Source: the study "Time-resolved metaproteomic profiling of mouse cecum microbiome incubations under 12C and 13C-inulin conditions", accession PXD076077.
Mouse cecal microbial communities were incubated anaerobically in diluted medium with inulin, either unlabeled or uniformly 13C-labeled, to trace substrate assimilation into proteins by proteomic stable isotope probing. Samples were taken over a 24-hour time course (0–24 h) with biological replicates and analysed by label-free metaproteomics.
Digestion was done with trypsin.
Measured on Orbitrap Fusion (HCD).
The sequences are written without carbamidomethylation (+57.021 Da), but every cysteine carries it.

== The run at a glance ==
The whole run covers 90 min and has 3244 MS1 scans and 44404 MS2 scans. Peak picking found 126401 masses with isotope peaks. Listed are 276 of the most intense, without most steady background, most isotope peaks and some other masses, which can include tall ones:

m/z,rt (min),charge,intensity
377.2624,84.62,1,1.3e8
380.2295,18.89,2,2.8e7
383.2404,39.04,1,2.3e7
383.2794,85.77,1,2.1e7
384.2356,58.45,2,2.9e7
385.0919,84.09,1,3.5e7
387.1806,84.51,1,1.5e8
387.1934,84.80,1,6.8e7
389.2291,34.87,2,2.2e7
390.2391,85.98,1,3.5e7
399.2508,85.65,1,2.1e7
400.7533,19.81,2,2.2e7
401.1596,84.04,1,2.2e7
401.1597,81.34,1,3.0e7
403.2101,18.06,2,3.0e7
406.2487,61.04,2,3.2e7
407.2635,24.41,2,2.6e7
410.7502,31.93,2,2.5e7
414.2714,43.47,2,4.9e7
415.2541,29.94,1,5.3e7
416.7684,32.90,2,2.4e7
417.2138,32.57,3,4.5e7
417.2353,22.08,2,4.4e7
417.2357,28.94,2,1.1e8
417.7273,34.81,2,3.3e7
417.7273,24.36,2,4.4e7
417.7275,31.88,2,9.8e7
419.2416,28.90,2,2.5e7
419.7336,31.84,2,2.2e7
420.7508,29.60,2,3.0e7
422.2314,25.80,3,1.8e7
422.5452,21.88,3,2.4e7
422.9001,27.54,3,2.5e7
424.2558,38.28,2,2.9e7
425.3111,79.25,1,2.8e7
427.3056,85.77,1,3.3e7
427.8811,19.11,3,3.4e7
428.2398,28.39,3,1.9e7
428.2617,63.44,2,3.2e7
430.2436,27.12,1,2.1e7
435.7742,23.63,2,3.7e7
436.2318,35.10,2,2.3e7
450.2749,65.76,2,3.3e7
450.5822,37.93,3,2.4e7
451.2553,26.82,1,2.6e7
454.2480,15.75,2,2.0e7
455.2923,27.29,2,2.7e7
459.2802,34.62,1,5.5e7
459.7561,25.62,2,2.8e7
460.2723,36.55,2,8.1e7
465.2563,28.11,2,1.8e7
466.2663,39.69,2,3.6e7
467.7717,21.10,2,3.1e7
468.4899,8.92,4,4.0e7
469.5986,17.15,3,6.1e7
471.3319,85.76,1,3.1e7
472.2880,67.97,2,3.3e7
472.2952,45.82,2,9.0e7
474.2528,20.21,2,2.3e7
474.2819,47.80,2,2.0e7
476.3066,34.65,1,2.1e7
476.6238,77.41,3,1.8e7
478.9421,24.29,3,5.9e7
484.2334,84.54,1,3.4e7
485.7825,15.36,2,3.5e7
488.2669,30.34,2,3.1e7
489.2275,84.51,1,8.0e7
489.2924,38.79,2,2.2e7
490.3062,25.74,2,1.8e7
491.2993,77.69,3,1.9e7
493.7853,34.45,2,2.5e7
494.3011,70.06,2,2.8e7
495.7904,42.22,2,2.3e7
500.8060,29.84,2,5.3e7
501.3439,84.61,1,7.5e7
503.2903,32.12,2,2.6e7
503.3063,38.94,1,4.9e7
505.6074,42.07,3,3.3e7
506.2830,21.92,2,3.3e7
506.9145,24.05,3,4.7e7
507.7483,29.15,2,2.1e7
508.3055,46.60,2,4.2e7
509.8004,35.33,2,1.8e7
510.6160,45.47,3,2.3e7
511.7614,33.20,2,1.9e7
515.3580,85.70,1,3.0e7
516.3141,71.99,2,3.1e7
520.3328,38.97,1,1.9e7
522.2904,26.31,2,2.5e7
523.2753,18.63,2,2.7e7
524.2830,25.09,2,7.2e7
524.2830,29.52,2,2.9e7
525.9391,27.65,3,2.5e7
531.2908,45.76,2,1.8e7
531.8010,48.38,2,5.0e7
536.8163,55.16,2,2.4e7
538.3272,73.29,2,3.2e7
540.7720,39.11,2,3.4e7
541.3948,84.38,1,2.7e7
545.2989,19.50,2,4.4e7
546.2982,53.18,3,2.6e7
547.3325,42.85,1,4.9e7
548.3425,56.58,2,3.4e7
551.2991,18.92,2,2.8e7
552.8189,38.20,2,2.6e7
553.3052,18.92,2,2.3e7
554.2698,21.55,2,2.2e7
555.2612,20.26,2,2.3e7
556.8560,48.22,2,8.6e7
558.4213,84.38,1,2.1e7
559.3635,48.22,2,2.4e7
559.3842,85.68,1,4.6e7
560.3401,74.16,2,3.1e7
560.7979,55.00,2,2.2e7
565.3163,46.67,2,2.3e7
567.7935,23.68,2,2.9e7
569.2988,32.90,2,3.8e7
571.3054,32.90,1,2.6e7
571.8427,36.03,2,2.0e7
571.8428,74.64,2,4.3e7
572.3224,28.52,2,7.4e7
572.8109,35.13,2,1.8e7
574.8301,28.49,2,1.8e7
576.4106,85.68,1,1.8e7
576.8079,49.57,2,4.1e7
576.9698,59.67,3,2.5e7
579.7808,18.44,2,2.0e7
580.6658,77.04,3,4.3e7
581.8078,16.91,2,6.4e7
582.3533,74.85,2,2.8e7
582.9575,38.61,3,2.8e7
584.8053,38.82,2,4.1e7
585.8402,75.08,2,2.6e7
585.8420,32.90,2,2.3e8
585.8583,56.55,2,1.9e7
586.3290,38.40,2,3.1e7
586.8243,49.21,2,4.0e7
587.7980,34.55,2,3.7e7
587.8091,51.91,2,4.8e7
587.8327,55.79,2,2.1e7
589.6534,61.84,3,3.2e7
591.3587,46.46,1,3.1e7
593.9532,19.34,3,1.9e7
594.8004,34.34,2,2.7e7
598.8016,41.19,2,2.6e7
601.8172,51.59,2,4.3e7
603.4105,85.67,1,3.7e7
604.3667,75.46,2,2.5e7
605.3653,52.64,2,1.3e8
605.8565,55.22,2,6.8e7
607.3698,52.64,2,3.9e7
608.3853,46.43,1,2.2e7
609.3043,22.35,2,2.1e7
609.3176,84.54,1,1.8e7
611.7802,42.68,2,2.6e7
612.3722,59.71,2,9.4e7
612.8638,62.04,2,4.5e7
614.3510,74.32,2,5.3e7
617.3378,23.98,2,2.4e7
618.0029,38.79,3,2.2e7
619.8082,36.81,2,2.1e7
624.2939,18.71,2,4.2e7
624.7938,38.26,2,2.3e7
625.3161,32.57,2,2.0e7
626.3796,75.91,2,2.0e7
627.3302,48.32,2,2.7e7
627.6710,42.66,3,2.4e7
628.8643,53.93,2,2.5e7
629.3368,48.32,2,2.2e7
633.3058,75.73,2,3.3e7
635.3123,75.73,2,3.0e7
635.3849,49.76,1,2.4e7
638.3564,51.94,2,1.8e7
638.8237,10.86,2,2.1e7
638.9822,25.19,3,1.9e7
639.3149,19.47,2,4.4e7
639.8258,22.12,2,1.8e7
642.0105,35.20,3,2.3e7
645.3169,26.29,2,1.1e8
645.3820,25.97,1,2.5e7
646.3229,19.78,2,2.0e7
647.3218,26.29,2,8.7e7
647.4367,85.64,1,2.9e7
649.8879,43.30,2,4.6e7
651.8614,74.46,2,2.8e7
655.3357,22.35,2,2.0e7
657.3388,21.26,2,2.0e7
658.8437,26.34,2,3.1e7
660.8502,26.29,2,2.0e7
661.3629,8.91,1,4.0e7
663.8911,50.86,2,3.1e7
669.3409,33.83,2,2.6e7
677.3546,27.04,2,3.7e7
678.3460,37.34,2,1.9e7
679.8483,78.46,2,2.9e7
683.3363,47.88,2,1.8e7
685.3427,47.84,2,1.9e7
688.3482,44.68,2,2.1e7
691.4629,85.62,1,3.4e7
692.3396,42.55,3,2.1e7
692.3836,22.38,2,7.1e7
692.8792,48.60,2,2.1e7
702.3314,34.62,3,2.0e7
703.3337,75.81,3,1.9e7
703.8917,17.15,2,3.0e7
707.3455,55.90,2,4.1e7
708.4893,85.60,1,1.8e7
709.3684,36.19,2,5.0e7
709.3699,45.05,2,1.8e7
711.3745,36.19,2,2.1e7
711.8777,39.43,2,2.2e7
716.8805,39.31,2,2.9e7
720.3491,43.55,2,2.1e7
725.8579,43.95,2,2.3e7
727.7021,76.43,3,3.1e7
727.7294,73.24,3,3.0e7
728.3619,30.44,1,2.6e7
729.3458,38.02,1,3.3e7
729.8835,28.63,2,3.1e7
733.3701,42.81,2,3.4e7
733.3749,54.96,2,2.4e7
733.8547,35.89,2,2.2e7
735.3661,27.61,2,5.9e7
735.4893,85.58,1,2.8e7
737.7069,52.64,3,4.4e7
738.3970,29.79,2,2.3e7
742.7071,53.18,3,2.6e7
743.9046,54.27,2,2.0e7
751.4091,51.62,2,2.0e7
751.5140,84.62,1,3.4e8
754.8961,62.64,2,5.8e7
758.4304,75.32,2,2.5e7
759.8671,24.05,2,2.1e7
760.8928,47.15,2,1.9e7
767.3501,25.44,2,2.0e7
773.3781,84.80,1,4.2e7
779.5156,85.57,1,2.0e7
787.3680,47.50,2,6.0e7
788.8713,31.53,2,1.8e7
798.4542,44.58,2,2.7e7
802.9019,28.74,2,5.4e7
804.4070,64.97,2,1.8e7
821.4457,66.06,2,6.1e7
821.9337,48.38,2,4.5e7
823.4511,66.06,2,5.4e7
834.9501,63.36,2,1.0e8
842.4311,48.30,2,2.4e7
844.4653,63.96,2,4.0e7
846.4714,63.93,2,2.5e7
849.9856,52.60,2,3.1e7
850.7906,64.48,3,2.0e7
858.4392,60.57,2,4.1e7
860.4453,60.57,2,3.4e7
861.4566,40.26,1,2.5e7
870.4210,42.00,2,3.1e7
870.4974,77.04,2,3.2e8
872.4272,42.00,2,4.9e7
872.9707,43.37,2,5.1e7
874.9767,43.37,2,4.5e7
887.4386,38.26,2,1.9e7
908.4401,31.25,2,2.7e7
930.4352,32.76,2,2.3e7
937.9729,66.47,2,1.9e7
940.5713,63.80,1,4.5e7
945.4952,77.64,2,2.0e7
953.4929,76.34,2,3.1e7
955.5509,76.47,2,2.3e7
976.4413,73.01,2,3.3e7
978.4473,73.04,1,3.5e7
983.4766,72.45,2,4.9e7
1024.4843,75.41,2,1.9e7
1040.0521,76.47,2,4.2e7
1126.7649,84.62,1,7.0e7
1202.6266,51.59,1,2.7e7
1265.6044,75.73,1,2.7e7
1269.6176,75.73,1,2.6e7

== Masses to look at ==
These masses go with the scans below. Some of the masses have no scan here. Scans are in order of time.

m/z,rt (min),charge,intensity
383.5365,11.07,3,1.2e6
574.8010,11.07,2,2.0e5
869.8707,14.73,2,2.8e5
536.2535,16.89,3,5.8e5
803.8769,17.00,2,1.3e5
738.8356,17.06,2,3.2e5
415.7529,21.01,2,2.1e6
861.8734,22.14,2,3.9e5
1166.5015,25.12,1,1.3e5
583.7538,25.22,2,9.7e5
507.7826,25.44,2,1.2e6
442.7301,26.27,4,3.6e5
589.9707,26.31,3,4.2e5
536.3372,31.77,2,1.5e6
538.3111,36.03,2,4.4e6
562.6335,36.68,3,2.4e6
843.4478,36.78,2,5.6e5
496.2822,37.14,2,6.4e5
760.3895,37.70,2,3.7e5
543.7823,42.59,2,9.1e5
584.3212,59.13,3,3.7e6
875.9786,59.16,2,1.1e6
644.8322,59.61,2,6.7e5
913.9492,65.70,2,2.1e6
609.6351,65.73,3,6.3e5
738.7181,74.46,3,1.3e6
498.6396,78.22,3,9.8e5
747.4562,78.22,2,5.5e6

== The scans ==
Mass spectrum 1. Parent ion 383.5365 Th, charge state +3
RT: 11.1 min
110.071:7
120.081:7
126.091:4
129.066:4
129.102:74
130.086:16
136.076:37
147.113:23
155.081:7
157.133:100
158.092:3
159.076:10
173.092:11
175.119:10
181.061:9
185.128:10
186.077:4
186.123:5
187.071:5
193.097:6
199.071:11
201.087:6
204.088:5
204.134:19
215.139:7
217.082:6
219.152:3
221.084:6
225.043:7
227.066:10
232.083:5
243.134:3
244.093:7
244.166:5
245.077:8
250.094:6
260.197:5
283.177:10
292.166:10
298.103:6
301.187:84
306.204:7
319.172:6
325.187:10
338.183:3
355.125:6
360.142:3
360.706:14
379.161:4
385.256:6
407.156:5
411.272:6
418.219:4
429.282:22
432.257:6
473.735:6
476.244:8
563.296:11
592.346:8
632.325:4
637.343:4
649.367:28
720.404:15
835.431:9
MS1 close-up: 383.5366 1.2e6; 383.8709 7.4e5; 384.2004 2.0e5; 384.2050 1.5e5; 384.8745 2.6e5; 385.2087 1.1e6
Best match: AIEDAGYKPGK [secure]
Ion assignments:
mz,ion
157.133,a2
301.187,y3
129.102,y1-H2O
136.076,imm Y
649.367,y6
147.113,y1
429.282,y4
204.134,y2
130.086,y1-NH3
720.404,y7
360.706,y7++
227.066,internal-ED-H2O
283.177,y3-H2O
159.076,internal-DA-CO
292.166,internal-YK
185.128,b2
325.187,y6++
835.431,y8
245.077,internal-ED
592.346,y5
215.139,internal-IE-CO
244.093,internal-DAG
155.081,internal-PG
473.735,y9-H2O++
411.272,y4-H2O
217.082,internal-ED-CO
187.071,internal-DA
186.123,y2-H2O
407.156,internal-DAGY
418.219,y8++
129.066,internal-AG
243.134,internal-IE

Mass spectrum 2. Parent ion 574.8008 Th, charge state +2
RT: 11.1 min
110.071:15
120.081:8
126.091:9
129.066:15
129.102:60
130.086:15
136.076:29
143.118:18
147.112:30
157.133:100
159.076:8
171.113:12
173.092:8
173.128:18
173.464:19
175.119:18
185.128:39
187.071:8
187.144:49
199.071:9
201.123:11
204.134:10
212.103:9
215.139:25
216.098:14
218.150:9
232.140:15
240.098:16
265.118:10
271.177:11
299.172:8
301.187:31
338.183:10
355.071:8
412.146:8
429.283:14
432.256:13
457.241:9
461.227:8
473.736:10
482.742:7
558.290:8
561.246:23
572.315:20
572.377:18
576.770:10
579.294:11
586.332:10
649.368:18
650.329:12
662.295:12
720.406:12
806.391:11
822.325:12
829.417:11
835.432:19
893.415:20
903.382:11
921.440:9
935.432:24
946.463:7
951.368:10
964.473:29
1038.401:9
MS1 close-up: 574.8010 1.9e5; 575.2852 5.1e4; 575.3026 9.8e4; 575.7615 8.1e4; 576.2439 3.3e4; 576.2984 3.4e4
Same neutral mass as scan 1, in a different charge state and at about the same time. Shared peaks include scan 1's b2, y1, y2, y3, y4, y6, y7 and y8.
Best match: AIEDAGYKPGK [secure]
Ion assignments:
mz,ion
157.133,a2
129.102,y1-H2O
185.128,b2
301.187,y3
147.112,y1
136.076,imm Y
964.473,y9
835.432,y8
649.368,y6
130.086,y1-NH3
429.283,y4
720.406,y7
473.736,y9-H2O++
204.134,y2
482.742,y9++
946.463,y9-H2O

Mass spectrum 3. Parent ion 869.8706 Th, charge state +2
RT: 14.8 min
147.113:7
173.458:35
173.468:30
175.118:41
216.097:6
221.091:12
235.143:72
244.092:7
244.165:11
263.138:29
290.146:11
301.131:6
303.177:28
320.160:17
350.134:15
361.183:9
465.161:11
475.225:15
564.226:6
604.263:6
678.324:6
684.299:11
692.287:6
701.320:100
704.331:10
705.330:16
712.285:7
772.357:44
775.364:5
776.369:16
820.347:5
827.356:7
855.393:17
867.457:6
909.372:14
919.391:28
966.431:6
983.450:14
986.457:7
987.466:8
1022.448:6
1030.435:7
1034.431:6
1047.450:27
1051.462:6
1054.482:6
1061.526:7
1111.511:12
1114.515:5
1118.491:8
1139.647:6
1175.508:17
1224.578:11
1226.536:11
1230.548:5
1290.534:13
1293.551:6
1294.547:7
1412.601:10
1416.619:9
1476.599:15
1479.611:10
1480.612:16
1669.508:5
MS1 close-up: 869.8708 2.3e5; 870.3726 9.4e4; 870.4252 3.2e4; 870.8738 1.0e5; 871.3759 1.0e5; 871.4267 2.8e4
Best match: VYGEDGAQM(ox)APENADR [secure]
Ion assignments:
mz,ion
701.320,y6
235.143,a2
772.357,y7
175.118,y1
263.138,b2
919.391,y8
1047.450,y9
1175.508,y11
855.393,y8-CH4SO
320.160,b3
350.134,internal-YGE
1476.599,y14
475.225,y4
983.450,y9-CH4SO
1290.534,y12
1111.511,y11-CH4SO
221.091,internal-YG
465.161,internal-YGED
684.299,y6-NH3
1226.536,y12-CH4SO
290.146,y2
1412.601,y14-CH4SO
361.183,y3
1118.491,y10
244.092,internal-EN
604.263,y5
1054.482,y10-CH4SO
216.097,internal-EN-CO
692.287,b7
564.226,b5
820.347,b8

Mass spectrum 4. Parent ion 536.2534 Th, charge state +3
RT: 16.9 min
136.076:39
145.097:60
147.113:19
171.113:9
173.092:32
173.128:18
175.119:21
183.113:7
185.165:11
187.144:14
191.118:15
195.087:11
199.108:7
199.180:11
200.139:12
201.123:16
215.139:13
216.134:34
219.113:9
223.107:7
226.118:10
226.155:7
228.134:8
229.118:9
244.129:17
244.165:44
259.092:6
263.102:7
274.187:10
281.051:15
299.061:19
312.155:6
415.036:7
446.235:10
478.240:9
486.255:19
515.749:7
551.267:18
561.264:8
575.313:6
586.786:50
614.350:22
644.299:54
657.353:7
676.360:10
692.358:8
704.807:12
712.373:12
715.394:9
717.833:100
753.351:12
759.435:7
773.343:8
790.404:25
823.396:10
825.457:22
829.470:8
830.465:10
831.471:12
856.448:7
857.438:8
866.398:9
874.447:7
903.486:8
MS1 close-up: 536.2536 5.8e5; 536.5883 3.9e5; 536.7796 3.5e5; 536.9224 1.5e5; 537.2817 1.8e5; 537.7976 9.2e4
Best match: TAFDAATRPDDEAAR [secure]
Ion assignments:
mz,ion
717.833,y13++
145.097,a2
644.299,y12++
586.786,y11++
173.092,b2
175.119,y1
551.267,y10++
244.129,internal-AAT
753.351,y14++
226.118,internal-AAT-H2O
446.235,y4
561.264,y5
773.343,y7
515.749,y9++

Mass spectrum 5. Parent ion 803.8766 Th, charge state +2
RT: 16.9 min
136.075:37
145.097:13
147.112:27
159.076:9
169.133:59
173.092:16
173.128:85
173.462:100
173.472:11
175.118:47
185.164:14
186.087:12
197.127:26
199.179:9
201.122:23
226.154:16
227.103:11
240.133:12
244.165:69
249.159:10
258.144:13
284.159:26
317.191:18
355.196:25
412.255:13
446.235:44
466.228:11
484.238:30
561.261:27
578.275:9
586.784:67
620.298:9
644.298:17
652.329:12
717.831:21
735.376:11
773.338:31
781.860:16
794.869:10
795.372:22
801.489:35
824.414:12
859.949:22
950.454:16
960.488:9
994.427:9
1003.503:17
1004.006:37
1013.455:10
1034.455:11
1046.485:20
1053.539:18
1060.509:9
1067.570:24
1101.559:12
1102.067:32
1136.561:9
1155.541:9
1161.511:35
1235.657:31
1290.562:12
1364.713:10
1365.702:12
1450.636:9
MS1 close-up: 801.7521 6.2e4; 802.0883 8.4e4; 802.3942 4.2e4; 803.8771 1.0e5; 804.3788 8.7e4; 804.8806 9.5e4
Same neutral mass as scan 4, at another charge and at about the same time. The peaks in common include that scan's b2, y1, y4, y5, y7, y11++, y12++ and y13++.
Best match: TAFDAATRPDDEAAR [secure]
Ion assignments:
mz,ion
586.784,y11++
175.118,y1
446.235,y4
1161.511,b11
773.338,y7
561.261,y5
717.831,y13++
1046.485,b10
317.191,y3
644.298,y12++
173.092,b2
145.097,a2
1290.562,b12
466.228,b9++
1013.455,y9-NH3
794.869,p-H2O++
578.275,y11-NH3++
1155.541,y11-NH3

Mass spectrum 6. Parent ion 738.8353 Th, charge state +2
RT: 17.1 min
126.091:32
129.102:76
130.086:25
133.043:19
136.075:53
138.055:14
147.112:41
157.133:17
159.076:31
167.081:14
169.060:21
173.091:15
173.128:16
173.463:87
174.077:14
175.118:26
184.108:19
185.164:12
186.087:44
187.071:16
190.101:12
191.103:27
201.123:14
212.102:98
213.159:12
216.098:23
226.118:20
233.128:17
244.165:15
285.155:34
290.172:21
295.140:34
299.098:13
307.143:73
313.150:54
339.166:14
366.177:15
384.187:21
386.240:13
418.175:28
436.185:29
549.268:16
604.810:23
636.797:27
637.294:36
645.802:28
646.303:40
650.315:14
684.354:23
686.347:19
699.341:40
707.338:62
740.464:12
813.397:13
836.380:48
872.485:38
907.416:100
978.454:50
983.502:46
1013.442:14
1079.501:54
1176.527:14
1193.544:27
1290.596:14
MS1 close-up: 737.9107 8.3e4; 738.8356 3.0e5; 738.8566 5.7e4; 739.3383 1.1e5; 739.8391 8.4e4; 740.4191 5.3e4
Best match: EGPSQAKIECDDK [favoured]
Ion assignments:
mz,ion
907.416,y7
129.102,y1-H2O
313.150,internal-PSQ
978.454,y8
147.112,y1
646.303,y11++ M+1
637.294,y11-NH3++
295.140,internal-PSQ-H2O
159.076,a2
645.802,y11++
636.797,y11-H2O++
1193.544,y10
130.086,y1-NH3
384.187,internal-PSQA
169.060,b2-H2O
133.043,imm C(cam)
187.071,b2
1176.527,y10-NH3
1290.596,y11

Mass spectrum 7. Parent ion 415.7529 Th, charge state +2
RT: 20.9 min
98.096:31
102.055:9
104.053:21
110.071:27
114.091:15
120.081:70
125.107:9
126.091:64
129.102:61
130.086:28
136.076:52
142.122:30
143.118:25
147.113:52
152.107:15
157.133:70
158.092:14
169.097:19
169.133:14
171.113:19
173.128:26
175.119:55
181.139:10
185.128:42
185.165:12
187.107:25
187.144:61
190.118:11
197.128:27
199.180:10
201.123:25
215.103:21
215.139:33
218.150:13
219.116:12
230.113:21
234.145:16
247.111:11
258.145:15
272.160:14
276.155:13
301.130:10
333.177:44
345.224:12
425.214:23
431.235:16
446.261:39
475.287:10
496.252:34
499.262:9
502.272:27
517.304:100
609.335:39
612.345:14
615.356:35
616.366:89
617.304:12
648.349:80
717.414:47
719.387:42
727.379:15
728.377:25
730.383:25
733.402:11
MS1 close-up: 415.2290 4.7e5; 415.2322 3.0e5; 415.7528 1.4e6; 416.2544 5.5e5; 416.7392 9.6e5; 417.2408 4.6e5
Best match: LTVALGEK [secure]
Ion assignments:
mz,ion
616.366,y6
187.144,a2
129.102,y1-H2O
147.113,y1
717.414,y7
333.177,y3
446.261,y4
215.139,b2
130.086,y1-NH3
197.128,b2-H2O
258.145,y2-H2O
272.160,internal-TVA
276.155,y2
102.055,imm E

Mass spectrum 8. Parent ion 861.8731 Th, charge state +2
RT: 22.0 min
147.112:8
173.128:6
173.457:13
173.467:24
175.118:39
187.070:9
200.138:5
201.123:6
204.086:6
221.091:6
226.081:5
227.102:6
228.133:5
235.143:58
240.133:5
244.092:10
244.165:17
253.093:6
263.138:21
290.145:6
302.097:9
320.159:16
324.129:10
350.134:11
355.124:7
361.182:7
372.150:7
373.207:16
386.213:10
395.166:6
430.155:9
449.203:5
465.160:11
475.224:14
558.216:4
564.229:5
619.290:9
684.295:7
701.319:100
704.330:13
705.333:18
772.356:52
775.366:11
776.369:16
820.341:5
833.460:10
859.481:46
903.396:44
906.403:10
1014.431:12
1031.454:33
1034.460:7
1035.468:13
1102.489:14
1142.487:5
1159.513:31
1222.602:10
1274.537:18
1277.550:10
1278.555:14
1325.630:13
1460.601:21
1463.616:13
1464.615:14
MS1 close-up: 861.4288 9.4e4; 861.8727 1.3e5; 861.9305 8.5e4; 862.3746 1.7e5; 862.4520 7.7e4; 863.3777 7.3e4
Against scan 3, this peptide measures about 15.99 Da lighter. Shared peaks include that scan's b5, b8, y1, y2, y3, y4, y6 and y7. Shifted by that mass: that scan's y8 to 903.396, y9 to 1031.454, y10 to 1102.489, y11 to 1159.513, y12 to 1274.537.
Best match: VYGEDGAQMAPENADR [secure]
Ion assignments:
mz,ion
701.319,y6
235.143,a2
772.356,y7
903.396,y8
175.118,y1
1031.454,y9
1159.513,y11
263.138,b2
1460.601,y14
1274.537,y12
320.159,b3
475.224,y4
1102.489,y10
1014.431,y9-NH3
465.160,internal-YGED
350.134,internal-YGE
244.092,internal-EN
302.097,internal-GED
187.070,internal-GE
430.155,internal-ENAD
372.150,internal-DGAQ
361.182,y3
684.295,y6-NH3
227.102,internal-PE
221.091,internal-YG
290.145,y2
564.229,b5
820.341,b8
1142.487,y11-NH3
226.081,internal-EN-H2O
449.203,b4

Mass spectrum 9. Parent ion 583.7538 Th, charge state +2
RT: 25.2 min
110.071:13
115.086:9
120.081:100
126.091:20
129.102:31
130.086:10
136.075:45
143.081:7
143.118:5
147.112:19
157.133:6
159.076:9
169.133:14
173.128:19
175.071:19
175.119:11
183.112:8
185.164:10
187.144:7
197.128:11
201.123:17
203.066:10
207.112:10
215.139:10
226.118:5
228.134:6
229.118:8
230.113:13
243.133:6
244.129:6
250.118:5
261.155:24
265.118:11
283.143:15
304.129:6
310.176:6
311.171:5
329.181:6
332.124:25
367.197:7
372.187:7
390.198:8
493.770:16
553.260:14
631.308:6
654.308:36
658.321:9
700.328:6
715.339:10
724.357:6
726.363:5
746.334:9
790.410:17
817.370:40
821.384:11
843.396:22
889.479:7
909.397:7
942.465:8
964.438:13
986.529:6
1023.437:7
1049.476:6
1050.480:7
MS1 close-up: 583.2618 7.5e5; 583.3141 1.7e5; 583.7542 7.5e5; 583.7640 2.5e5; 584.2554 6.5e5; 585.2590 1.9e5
Best match: DSFYTYENK [secure]
Ion assignments:
mz,ion
120.081,imm F
136.075,imm Y
817.370,y6
654.308,y5
129.102,y1-H2O
332.124,b3-H2O
261.155,y2
175.071,a2
147.112,y1
553.260,y4
964.438,y7
265.118,internal-YT
203.066,b2
130.086,y1-NH3
390.198,y3
372.187,y3-H2O
244.129,y2-NH3

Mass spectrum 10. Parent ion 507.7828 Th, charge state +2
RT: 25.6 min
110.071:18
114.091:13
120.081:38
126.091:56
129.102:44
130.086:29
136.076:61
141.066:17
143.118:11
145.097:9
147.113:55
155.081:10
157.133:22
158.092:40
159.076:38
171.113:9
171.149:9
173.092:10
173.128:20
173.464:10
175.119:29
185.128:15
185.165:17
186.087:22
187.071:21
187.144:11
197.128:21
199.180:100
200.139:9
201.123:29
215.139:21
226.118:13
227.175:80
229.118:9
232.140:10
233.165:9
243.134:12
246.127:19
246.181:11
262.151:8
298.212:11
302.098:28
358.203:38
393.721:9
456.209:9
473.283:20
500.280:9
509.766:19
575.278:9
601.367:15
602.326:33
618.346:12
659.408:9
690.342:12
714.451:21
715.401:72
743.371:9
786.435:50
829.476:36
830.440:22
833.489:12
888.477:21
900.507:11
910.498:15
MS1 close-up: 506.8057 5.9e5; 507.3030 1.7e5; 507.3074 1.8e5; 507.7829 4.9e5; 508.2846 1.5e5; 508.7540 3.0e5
Best match: NADLNQLVK [secure]
Ion assignments:
mz,ion
147.113,y1
129.102,y1-H2O
158.092,a2
829.476,y7
130.086,y1-NH3
186.087,b2
714.451,y6
601.367,y5
900.507,y8
246.181,y2

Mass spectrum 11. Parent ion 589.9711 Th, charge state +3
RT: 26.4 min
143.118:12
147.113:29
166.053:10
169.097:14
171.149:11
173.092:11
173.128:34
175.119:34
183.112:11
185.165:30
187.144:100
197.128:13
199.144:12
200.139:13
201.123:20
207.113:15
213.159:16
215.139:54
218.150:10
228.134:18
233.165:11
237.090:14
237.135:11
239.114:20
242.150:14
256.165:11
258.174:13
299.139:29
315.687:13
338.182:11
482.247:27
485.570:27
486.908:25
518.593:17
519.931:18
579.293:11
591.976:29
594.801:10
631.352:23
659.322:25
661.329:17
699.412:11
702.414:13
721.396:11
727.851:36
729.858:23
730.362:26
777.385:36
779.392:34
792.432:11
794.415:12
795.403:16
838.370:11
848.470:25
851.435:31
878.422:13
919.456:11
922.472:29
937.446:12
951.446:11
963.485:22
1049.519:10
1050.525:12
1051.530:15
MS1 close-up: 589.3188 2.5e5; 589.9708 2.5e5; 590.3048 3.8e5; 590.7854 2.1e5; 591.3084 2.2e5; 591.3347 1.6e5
Best match: TIVHENESIDDALRR [secure]
Ion assignments:
mz,ion
187.144,a2
215.139,b2
777.385,y13++
727.851,y12++
175.119,y1
485.570,y12+++
659.322,y11++
518.593,y13+++
315.687,y5++
258.174,y4++
197.128,b2-H2O
594.801,y10++
Likely also present: VGVAGYGTIGQR [z=2] - b3 256.165, y6 631.352, y7 794.415, y8 851.435, y9 922.472

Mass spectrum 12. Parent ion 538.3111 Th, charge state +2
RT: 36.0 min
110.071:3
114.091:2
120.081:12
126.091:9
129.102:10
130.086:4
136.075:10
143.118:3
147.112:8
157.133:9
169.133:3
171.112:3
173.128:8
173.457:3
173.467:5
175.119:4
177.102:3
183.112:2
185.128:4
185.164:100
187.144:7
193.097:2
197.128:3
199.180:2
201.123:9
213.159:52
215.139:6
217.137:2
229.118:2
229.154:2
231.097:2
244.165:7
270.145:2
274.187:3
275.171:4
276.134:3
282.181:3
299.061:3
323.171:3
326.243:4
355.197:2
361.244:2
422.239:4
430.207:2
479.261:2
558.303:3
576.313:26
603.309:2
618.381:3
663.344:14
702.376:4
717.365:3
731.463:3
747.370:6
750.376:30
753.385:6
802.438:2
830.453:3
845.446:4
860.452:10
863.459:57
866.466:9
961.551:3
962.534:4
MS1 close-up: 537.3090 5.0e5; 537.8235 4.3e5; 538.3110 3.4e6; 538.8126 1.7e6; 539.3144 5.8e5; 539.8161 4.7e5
Best match: LVLSSPGFGAK [secure]
Ion assignments:
mz,ion
185.164,a2
863.459,y9
213.159,b2
750.376,y8
576.313,y6
663.344,y7
120.081,imm F
129.102,y1-H2O
201.123,y2-NH3
147.112,y1
962.534,y10
275.171,y3
130.086,y1-NH3
326.243,b3
845.446,y9-H2O
422.239,y4
276.134,internal-FGA
323.171,y7-H2O++
479.261,y5
430.207,internal-PGFGA

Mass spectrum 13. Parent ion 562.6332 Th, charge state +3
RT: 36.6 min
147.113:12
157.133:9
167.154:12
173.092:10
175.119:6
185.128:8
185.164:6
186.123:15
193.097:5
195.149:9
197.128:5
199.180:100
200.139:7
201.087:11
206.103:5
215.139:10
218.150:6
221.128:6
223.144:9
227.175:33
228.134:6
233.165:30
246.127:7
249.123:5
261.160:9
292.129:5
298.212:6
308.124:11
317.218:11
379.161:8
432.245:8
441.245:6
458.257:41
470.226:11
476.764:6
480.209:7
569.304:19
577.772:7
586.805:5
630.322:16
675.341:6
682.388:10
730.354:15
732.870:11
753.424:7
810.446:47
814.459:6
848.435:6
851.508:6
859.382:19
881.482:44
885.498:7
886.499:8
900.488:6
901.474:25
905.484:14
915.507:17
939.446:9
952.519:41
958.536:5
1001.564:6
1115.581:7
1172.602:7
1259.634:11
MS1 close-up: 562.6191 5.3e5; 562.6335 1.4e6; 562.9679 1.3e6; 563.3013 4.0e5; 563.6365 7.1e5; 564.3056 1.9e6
Best match: IIAESGYAAGAIHDGLK [secure]
Ion assignments:
mz,ion
199.180,a2
810.446,y8
881.482,y9
952.519,y10
227.175,b2
569.304,y5
630.322,y13++
730.354,y15++
147.113,y1
201.087,internal-AE
1259.634,y13
317.218,y3
308.124,internal-SGY
682.388,y6
173.092,internal-AE-CO
157.133,internal-IA-CO
185.128,internal-IA
379.161,internal-SGYA
432.245,y4
1172.602,y12
753.424,y7
1115.581,y11
298.212,b3
476.764,y10++
441.245,y9++
292.129,internal-GYA
586.805,y12++

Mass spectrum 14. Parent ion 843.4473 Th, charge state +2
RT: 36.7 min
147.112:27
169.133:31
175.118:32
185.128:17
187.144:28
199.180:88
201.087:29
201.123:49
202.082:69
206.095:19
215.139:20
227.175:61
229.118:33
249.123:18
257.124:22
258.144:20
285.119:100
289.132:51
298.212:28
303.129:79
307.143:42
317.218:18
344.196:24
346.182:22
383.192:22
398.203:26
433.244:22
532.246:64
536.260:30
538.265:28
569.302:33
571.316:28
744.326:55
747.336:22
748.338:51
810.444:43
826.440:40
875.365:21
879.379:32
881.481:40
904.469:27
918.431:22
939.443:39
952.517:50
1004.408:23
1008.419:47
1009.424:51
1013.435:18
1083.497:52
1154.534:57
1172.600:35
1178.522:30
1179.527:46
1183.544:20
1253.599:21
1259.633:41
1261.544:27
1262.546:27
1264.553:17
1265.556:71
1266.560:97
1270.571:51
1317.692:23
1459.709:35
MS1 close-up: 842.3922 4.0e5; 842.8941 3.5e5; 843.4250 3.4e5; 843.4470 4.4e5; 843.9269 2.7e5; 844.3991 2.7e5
Same neutral mass as scan 13, in a different charge state and at about the same time. Recurring here: scan 13's y1, y3, y5, y8, y9, y10, y12 and y13.
Best match: IIAESGYAAGAIHDGLK [secure]
Ion assignments:
mz,ion
199.180,a2
227.175,b2
952.517,y10
810.444,y8
1259.633,y13
881.481,y9
1459.709,y15
1172.600,y12
569.302,y5
298.212,b3
147.112,y1
317.218,y3

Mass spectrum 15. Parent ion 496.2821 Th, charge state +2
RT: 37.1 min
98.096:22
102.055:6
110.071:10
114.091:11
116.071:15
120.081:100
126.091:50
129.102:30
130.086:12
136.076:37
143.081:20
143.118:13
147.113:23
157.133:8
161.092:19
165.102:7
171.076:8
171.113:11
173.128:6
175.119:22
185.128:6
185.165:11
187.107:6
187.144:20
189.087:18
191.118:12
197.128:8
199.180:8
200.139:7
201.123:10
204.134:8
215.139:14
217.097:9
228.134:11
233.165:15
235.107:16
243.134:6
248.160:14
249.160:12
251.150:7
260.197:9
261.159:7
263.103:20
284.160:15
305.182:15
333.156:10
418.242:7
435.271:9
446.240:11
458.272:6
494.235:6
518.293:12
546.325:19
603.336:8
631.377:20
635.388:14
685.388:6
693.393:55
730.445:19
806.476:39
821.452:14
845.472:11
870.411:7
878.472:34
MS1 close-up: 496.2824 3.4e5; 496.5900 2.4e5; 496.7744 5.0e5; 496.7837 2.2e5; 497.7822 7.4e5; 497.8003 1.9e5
Best match: LGGETVLFR [probable]
Ion assignments:
mz,ion
120.081,imm F
878.472,y8
175.119,y1
635.388,y5
821.452,y7
143.118,a2
171.113,b2
228.134,b3
435.271,y3
418.242,y3-NH3
200.139,a3
102.055,imm E

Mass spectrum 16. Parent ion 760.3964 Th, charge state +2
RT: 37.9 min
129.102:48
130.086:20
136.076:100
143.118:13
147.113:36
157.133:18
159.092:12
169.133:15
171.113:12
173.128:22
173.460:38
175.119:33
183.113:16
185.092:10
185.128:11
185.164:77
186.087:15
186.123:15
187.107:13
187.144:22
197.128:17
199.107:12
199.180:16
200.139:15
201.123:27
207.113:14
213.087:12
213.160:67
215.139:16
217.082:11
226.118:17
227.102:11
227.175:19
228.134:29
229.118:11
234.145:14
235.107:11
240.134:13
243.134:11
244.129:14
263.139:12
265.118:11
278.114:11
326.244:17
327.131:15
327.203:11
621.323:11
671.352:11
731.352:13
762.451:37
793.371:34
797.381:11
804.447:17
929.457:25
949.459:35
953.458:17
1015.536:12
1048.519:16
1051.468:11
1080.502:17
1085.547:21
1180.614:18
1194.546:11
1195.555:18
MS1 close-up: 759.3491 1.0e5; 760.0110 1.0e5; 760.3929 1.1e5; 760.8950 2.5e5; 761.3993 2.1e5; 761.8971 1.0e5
Best match: IVLNMGVGDATTNSK [secure]
Ion assignments:
mz,ion
185.164,a2
213.160,b2
129.102,y1-H2O
147.113,y1
949.459,y10
793.371,y8
130.086,y1-NH3
1080.502,y11
326.244,b3
234.145,y2
1194.546,y12
327.203,internal-VLN
621.323,y6

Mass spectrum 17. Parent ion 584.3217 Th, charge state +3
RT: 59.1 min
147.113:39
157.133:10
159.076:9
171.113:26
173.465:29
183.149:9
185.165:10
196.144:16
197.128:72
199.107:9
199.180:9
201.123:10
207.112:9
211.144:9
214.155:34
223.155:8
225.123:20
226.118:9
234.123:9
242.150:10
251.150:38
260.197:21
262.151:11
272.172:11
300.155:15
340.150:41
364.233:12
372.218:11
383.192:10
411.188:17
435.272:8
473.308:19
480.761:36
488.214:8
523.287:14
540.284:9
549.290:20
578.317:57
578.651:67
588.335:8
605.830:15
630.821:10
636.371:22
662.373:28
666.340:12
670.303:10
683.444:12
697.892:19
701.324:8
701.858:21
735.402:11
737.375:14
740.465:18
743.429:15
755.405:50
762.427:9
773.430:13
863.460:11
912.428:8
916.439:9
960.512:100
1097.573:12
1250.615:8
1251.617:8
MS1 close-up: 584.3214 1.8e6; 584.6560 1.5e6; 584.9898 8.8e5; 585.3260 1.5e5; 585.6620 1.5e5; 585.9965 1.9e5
Best match: QLDALLHPQFDAAALK [secure]
Ion assignments:
mz,ion
960.512,y9
578.651,p-H2O+++ M+1
578.317,p-H2O+++
755.405,y14++
340.150,b3-NH3
147.113,y1
251.150,internal-LH
480.761,y9++
214.155,a2
662.373,y12++
636.371,b6-H2O
260.197,y2
701.858,b13-H2O++
225.123,b2-NH3
549.290,y10++
697.892,y13++
473.308,y5
411.188,b4-NH3
300.155,internal-LDA
605.830,y11++
737.375,b14-H2O++
523.287,b5-H2O
773.430,b7-H2O
666.340,b12-H2O++
1097.573,y10
364.233,internal-LLH
735.402,y7
863.460,y8
242.150,b2
630.821,b11-H2O++
540.284,y10-H2O++
226.118,internal-PQ
435.272,internal-ALLH
488.214,internal-PQFD
223.155,internal-LH-CO
588.335,y6

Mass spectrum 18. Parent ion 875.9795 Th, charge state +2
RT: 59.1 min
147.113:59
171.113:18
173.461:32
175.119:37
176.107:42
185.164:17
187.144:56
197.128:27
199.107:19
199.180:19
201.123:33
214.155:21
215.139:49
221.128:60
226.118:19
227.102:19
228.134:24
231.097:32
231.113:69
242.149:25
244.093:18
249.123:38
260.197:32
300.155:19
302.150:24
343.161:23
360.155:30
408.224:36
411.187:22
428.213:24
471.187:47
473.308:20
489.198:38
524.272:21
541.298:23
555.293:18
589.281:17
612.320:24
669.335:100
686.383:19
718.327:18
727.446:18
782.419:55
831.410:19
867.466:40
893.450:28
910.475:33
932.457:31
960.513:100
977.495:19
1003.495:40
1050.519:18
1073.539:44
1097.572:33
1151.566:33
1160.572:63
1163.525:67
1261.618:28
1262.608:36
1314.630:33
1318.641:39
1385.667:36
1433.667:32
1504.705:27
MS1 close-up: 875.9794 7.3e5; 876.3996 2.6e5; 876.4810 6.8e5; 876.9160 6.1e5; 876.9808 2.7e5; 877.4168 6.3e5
Same neutral mass as scan 17, in a different charge state and at about the same time. Recurring here: scan 17's b2, y1, y2, y5, y9 and y10.
Best match: QLDALLHPQFDAAALK [secure]
Ion assignments:
mz,ion
960.513,y9
147.113,y1
867.466,p-NH3++
1097.572,y10
260.197,y2
1261.618,b11-NH3
242.149,b2
428.213,b4
541.298,b5
411.187,b4-NH3
524.272,b5-NH3
214.155,a2
473.308,y5
300.155,internal-LDA

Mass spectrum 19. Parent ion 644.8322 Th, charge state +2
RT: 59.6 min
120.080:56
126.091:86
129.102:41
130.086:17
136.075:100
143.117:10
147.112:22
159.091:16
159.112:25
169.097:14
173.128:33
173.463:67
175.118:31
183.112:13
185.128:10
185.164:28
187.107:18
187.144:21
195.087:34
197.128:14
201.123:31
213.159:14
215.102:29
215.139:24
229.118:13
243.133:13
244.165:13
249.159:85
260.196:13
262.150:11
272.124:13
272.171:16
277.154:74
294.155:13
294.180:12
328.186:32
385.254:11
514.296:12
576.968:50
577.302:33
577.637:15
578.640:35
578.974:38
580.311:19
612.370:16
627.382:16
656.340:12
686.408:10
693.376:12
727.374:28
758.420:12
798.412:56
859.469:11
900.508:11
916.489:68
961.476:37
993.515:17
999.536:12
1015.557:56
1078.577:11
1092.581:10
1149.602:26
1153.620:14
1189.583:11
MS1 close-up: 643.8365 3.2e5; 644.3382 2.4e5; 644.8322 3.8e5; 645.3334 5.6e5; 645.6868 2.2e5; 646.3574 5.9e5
Best match: VDLYAAYQAFK [secure]
Ion assignments:
mz,ion
136.075,imm Y
277.154,y2-NH3
798.412,y7
120.080,imm F
129.102,y1-H2O
961.476,y8
328.186,b3
215.102,b2
727.374,y6
147.112,y1
187.107,a2
130.086,y1-NH3
656.340,y5
294.180,y2
1189.583,y10
Likely also present: HGVNFMALLER [z=2] - y1 175.118, b2 195.087, b3 294.155, y8 993.515, y9 1092.581, y10 1149.602

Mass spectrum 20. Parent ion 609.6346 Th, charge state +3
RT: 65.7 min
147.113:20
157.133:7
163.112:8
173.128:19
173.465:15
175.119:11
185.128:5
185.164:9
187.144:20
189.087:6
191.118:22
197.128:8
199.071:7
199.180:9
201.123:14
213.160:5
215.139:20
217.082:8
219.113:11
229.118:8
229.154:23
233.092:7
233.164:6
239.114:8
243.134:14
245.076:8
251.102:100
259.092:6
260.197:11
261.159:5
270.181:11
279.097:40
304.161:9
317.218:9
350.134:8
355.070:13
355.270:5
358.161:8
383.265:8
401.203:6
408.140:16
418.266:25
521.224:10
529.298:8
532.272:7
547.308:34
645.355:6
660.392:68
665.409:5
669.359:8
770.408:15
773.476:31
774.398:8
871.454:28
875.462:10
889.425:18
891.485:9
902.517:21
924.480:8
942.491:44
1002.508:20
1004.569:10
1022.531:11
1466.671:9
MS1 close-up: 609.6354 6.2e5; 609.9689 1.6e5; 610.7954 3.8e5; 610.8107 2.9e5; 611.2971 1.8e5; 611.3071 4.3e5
Best match: YDELSTSEEILETGIK [secure]
Ion assignments:
mz,ion
251.102,a2
660.392,y6
279.097,b2
547.308,y5
773.476,y7
418.266,y4
902.517,y8
215.139,internal-EL-CO
147.113,y1
408.140,b3
201.123,y4-NH3++
243.134,internal-EL
260.197,y2
521.224,b4
317.218,y3
245.076,internal-DE
358.161,internal-DEL
529.298,y5-H2O
217.082,internal-SE
199.071,internal-SE-H2O
401.203,internal-LETG
259.092,internal-EE
189.087,internal-ST

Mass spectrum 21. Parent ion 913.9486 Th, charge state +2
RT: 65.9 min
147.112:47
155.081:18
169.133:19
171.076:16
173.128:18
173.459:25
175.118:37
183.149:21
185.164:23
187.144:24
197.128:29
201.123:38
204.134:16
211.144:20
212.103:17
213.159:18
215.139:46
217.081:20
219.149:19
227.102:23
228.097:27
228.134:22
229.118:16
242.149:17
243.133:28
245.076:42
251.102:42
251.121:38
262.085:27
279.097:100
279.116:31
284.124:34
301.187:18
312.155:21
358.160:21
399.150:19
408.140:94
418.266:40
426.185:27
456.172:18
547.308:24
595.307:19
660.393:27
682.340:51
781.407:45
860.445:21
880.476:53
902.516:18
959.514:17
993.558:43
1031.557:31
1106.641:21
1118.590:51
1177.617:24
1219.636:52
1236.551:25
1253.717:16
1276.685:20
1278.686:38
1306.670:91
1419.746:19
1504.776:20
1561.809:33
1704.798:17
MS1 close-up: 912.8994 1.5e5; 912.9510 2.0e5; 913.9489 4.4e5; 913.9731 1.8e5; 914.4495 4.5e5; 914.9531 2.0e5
The same neutral mass as scan 20, at another charge and at about the same time. The peaks in common include scan 20's b2, b3, y1, y4, y5, y6 and y8.
Best match: YDELSTSEEILETGIK [secure]
Ion assignments:
mz,ion
279.097,b2
408.140,b3
1306.670,y12
1219.636,y11
1118.590,y10
147.112,y1
251.102,a2
418.266,y4
1031.557,y9
660.393,y6
547.308,y5
358.160,internal-DEL
1419.746,y13
902.516,y8

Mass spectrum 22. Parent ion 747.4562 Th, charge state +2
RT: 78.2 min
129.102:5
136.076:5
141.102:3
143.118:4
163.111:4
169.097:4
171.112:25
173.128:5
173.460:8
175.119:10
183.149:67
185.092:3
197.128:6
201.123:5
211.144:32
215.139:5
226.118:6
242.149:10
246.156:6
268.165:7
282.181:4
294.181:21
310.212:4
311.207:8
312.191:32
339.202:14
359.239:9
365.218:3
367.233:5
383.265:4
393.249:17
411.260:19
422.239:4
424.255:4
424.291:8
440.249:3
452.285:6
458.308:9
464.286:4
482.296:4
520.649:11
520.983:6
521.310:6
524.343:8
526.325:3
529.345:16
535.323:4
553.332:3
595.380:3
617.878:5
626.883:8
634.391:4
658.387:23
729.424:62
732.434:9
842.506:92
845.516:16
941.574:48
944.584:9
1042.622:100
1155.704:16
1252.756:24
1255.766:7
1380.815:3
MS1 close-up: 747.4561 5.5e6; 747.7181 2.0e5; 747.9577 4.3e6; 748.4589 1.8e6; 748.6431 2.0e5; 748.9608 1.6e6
Best match: LGAPITVIAEAVLAR [secure]
Ion assignments:
mz,ion
1042.622,y10
842.506,y8
183.149,internal-PI-CO
729.424,y7
941.574,y9
211.144,internal-PI
312.191,internal-PIT
171.112,b2
1252.756,y12
658.387,y6
294.181,internal-PIT-H2O
411.260,internal-PITV
1155.704,y11
529.345,y5
339.202,b4
242.149,b3
175.119,y1
359.239,y3
458.308,y4
626.883,y12++
424.291,a5
524.343,internal-PITVI
311.207,a4
197.128,internal-IT-H2O
452.285,b5
226.118,internal-GAP
246.156,y2
201.123,internal-TV
617.878,y12-H2O++
215.139,internal-IT
173.128,internal-TV-CO
535.323,b6-H2O
634.391,b7-H2O
282.181,internal-API
169.097,internal-AP
143.118,a2
553.332,b6
1380.815,y14
595.380,internal-PITVIA
141.102,internal-AP-CO
365.218,y7++

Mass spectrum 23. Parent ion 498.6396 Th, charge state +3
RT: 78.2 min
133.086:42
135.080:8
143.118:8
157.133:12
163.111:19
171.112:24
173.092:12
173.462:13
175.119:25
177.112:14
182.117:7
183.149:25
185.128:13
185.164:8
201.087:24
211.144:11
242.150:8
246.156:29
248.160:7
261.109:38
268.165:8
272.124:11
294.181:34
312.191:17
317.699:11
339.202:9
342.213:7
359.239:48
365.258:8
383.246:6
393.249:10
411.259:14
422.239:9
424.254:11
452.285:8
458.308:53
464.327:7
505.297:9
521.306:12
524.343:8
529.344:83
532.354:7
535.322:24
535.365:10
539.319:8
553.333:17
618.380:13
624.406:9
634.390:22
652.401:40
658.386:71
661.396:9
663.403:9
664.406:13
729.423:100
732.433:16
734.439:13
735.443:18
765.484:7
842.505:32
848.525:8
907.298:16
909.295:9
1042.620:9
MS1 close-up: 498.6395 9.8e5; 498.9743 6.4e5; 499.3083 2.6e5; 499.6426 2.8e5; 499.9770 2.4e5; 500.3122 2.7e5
Same neutral mass as scan 22, at another charge and at about the same time. The peaks in common include scan 22's y2, y3, y4, y5, y6, y7, y8 and y10.
Best match: LGAPITVIAEAVLAR [secure]
Ion assignments:
mz,ion
729.423,y7
529.344,y5
658.386,y6
458.308,y4
359.239,y3
652.401,b7
294.181,internal-PIT-H2O
842.505,y8
246.156,y2
175.119,y1
183.149,internal-PI-CO
535.322,b6-H2O
171.112,b2
201.087,internal-AE
634.390,b7-H2O
553.333,b6
312.191,internal-PIT
411.259,internal-PITV
185.128,internal-IA
157.133,internal-IA-CO
173.092,internal-AE-CO
272.124,internal-AEA
211.144,internal-PI
624.406,a7
339.202,b4
1042.620,y10
143.118,a2
524.343,internal-PITVI
452.285,b5
242.150,b3
765.484,b8
342.213,y3-NH3

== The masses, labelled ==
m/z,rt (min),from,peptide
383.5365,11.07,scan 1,AIEDAGYKPGK
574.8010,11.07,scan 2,AIEDAGYKPGK
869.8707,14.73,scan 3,VYGEDGAQM(ox)APENADR
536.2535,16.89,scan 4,TAFDAATRPDDEAAR
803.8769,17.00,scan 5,TAFDAATRPDDEAAR
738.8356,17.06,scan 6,EGPSQAKIECDDK (uncertain)
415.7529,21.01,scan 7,LTVALGEK
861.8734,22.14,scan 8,VYGEDGAQMAPENADR
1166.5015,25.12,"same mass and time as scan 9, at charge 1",DSFYTYENK
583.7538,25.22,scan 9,DSFYTYENK
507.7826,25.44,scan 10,NADLNQLVK
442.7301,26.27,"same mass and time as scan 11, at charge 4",TIVHENESIDDALRR
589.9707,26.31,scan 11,TIVHENESIDDALRR
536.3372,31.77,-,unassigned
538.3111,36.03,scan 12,LVLSSPGFGAK
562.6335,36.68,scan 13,IIAESGYAAGAIHDGLK
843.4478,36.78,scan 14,IIAESGYAAGAIHDGLK
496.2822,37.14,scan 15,LGGETVLFR
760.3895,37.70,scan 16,IVLNMGVGDATTNSK
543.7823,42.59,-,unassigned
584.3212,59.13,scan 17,QLDALLHPQFDAAALK
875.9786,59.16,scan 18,QLDALLHPQFDAAALK
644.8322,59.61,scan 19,VDLYAAYQAFK
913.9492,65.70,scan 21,YDELSTSEEILETGIK
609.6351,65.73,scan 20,YDELSTSEEILETGIK
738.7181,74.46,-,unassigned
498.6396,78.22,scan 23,LGAPITVIAEAVLAR
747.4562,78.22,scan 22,LGAPITVIAEAVLAR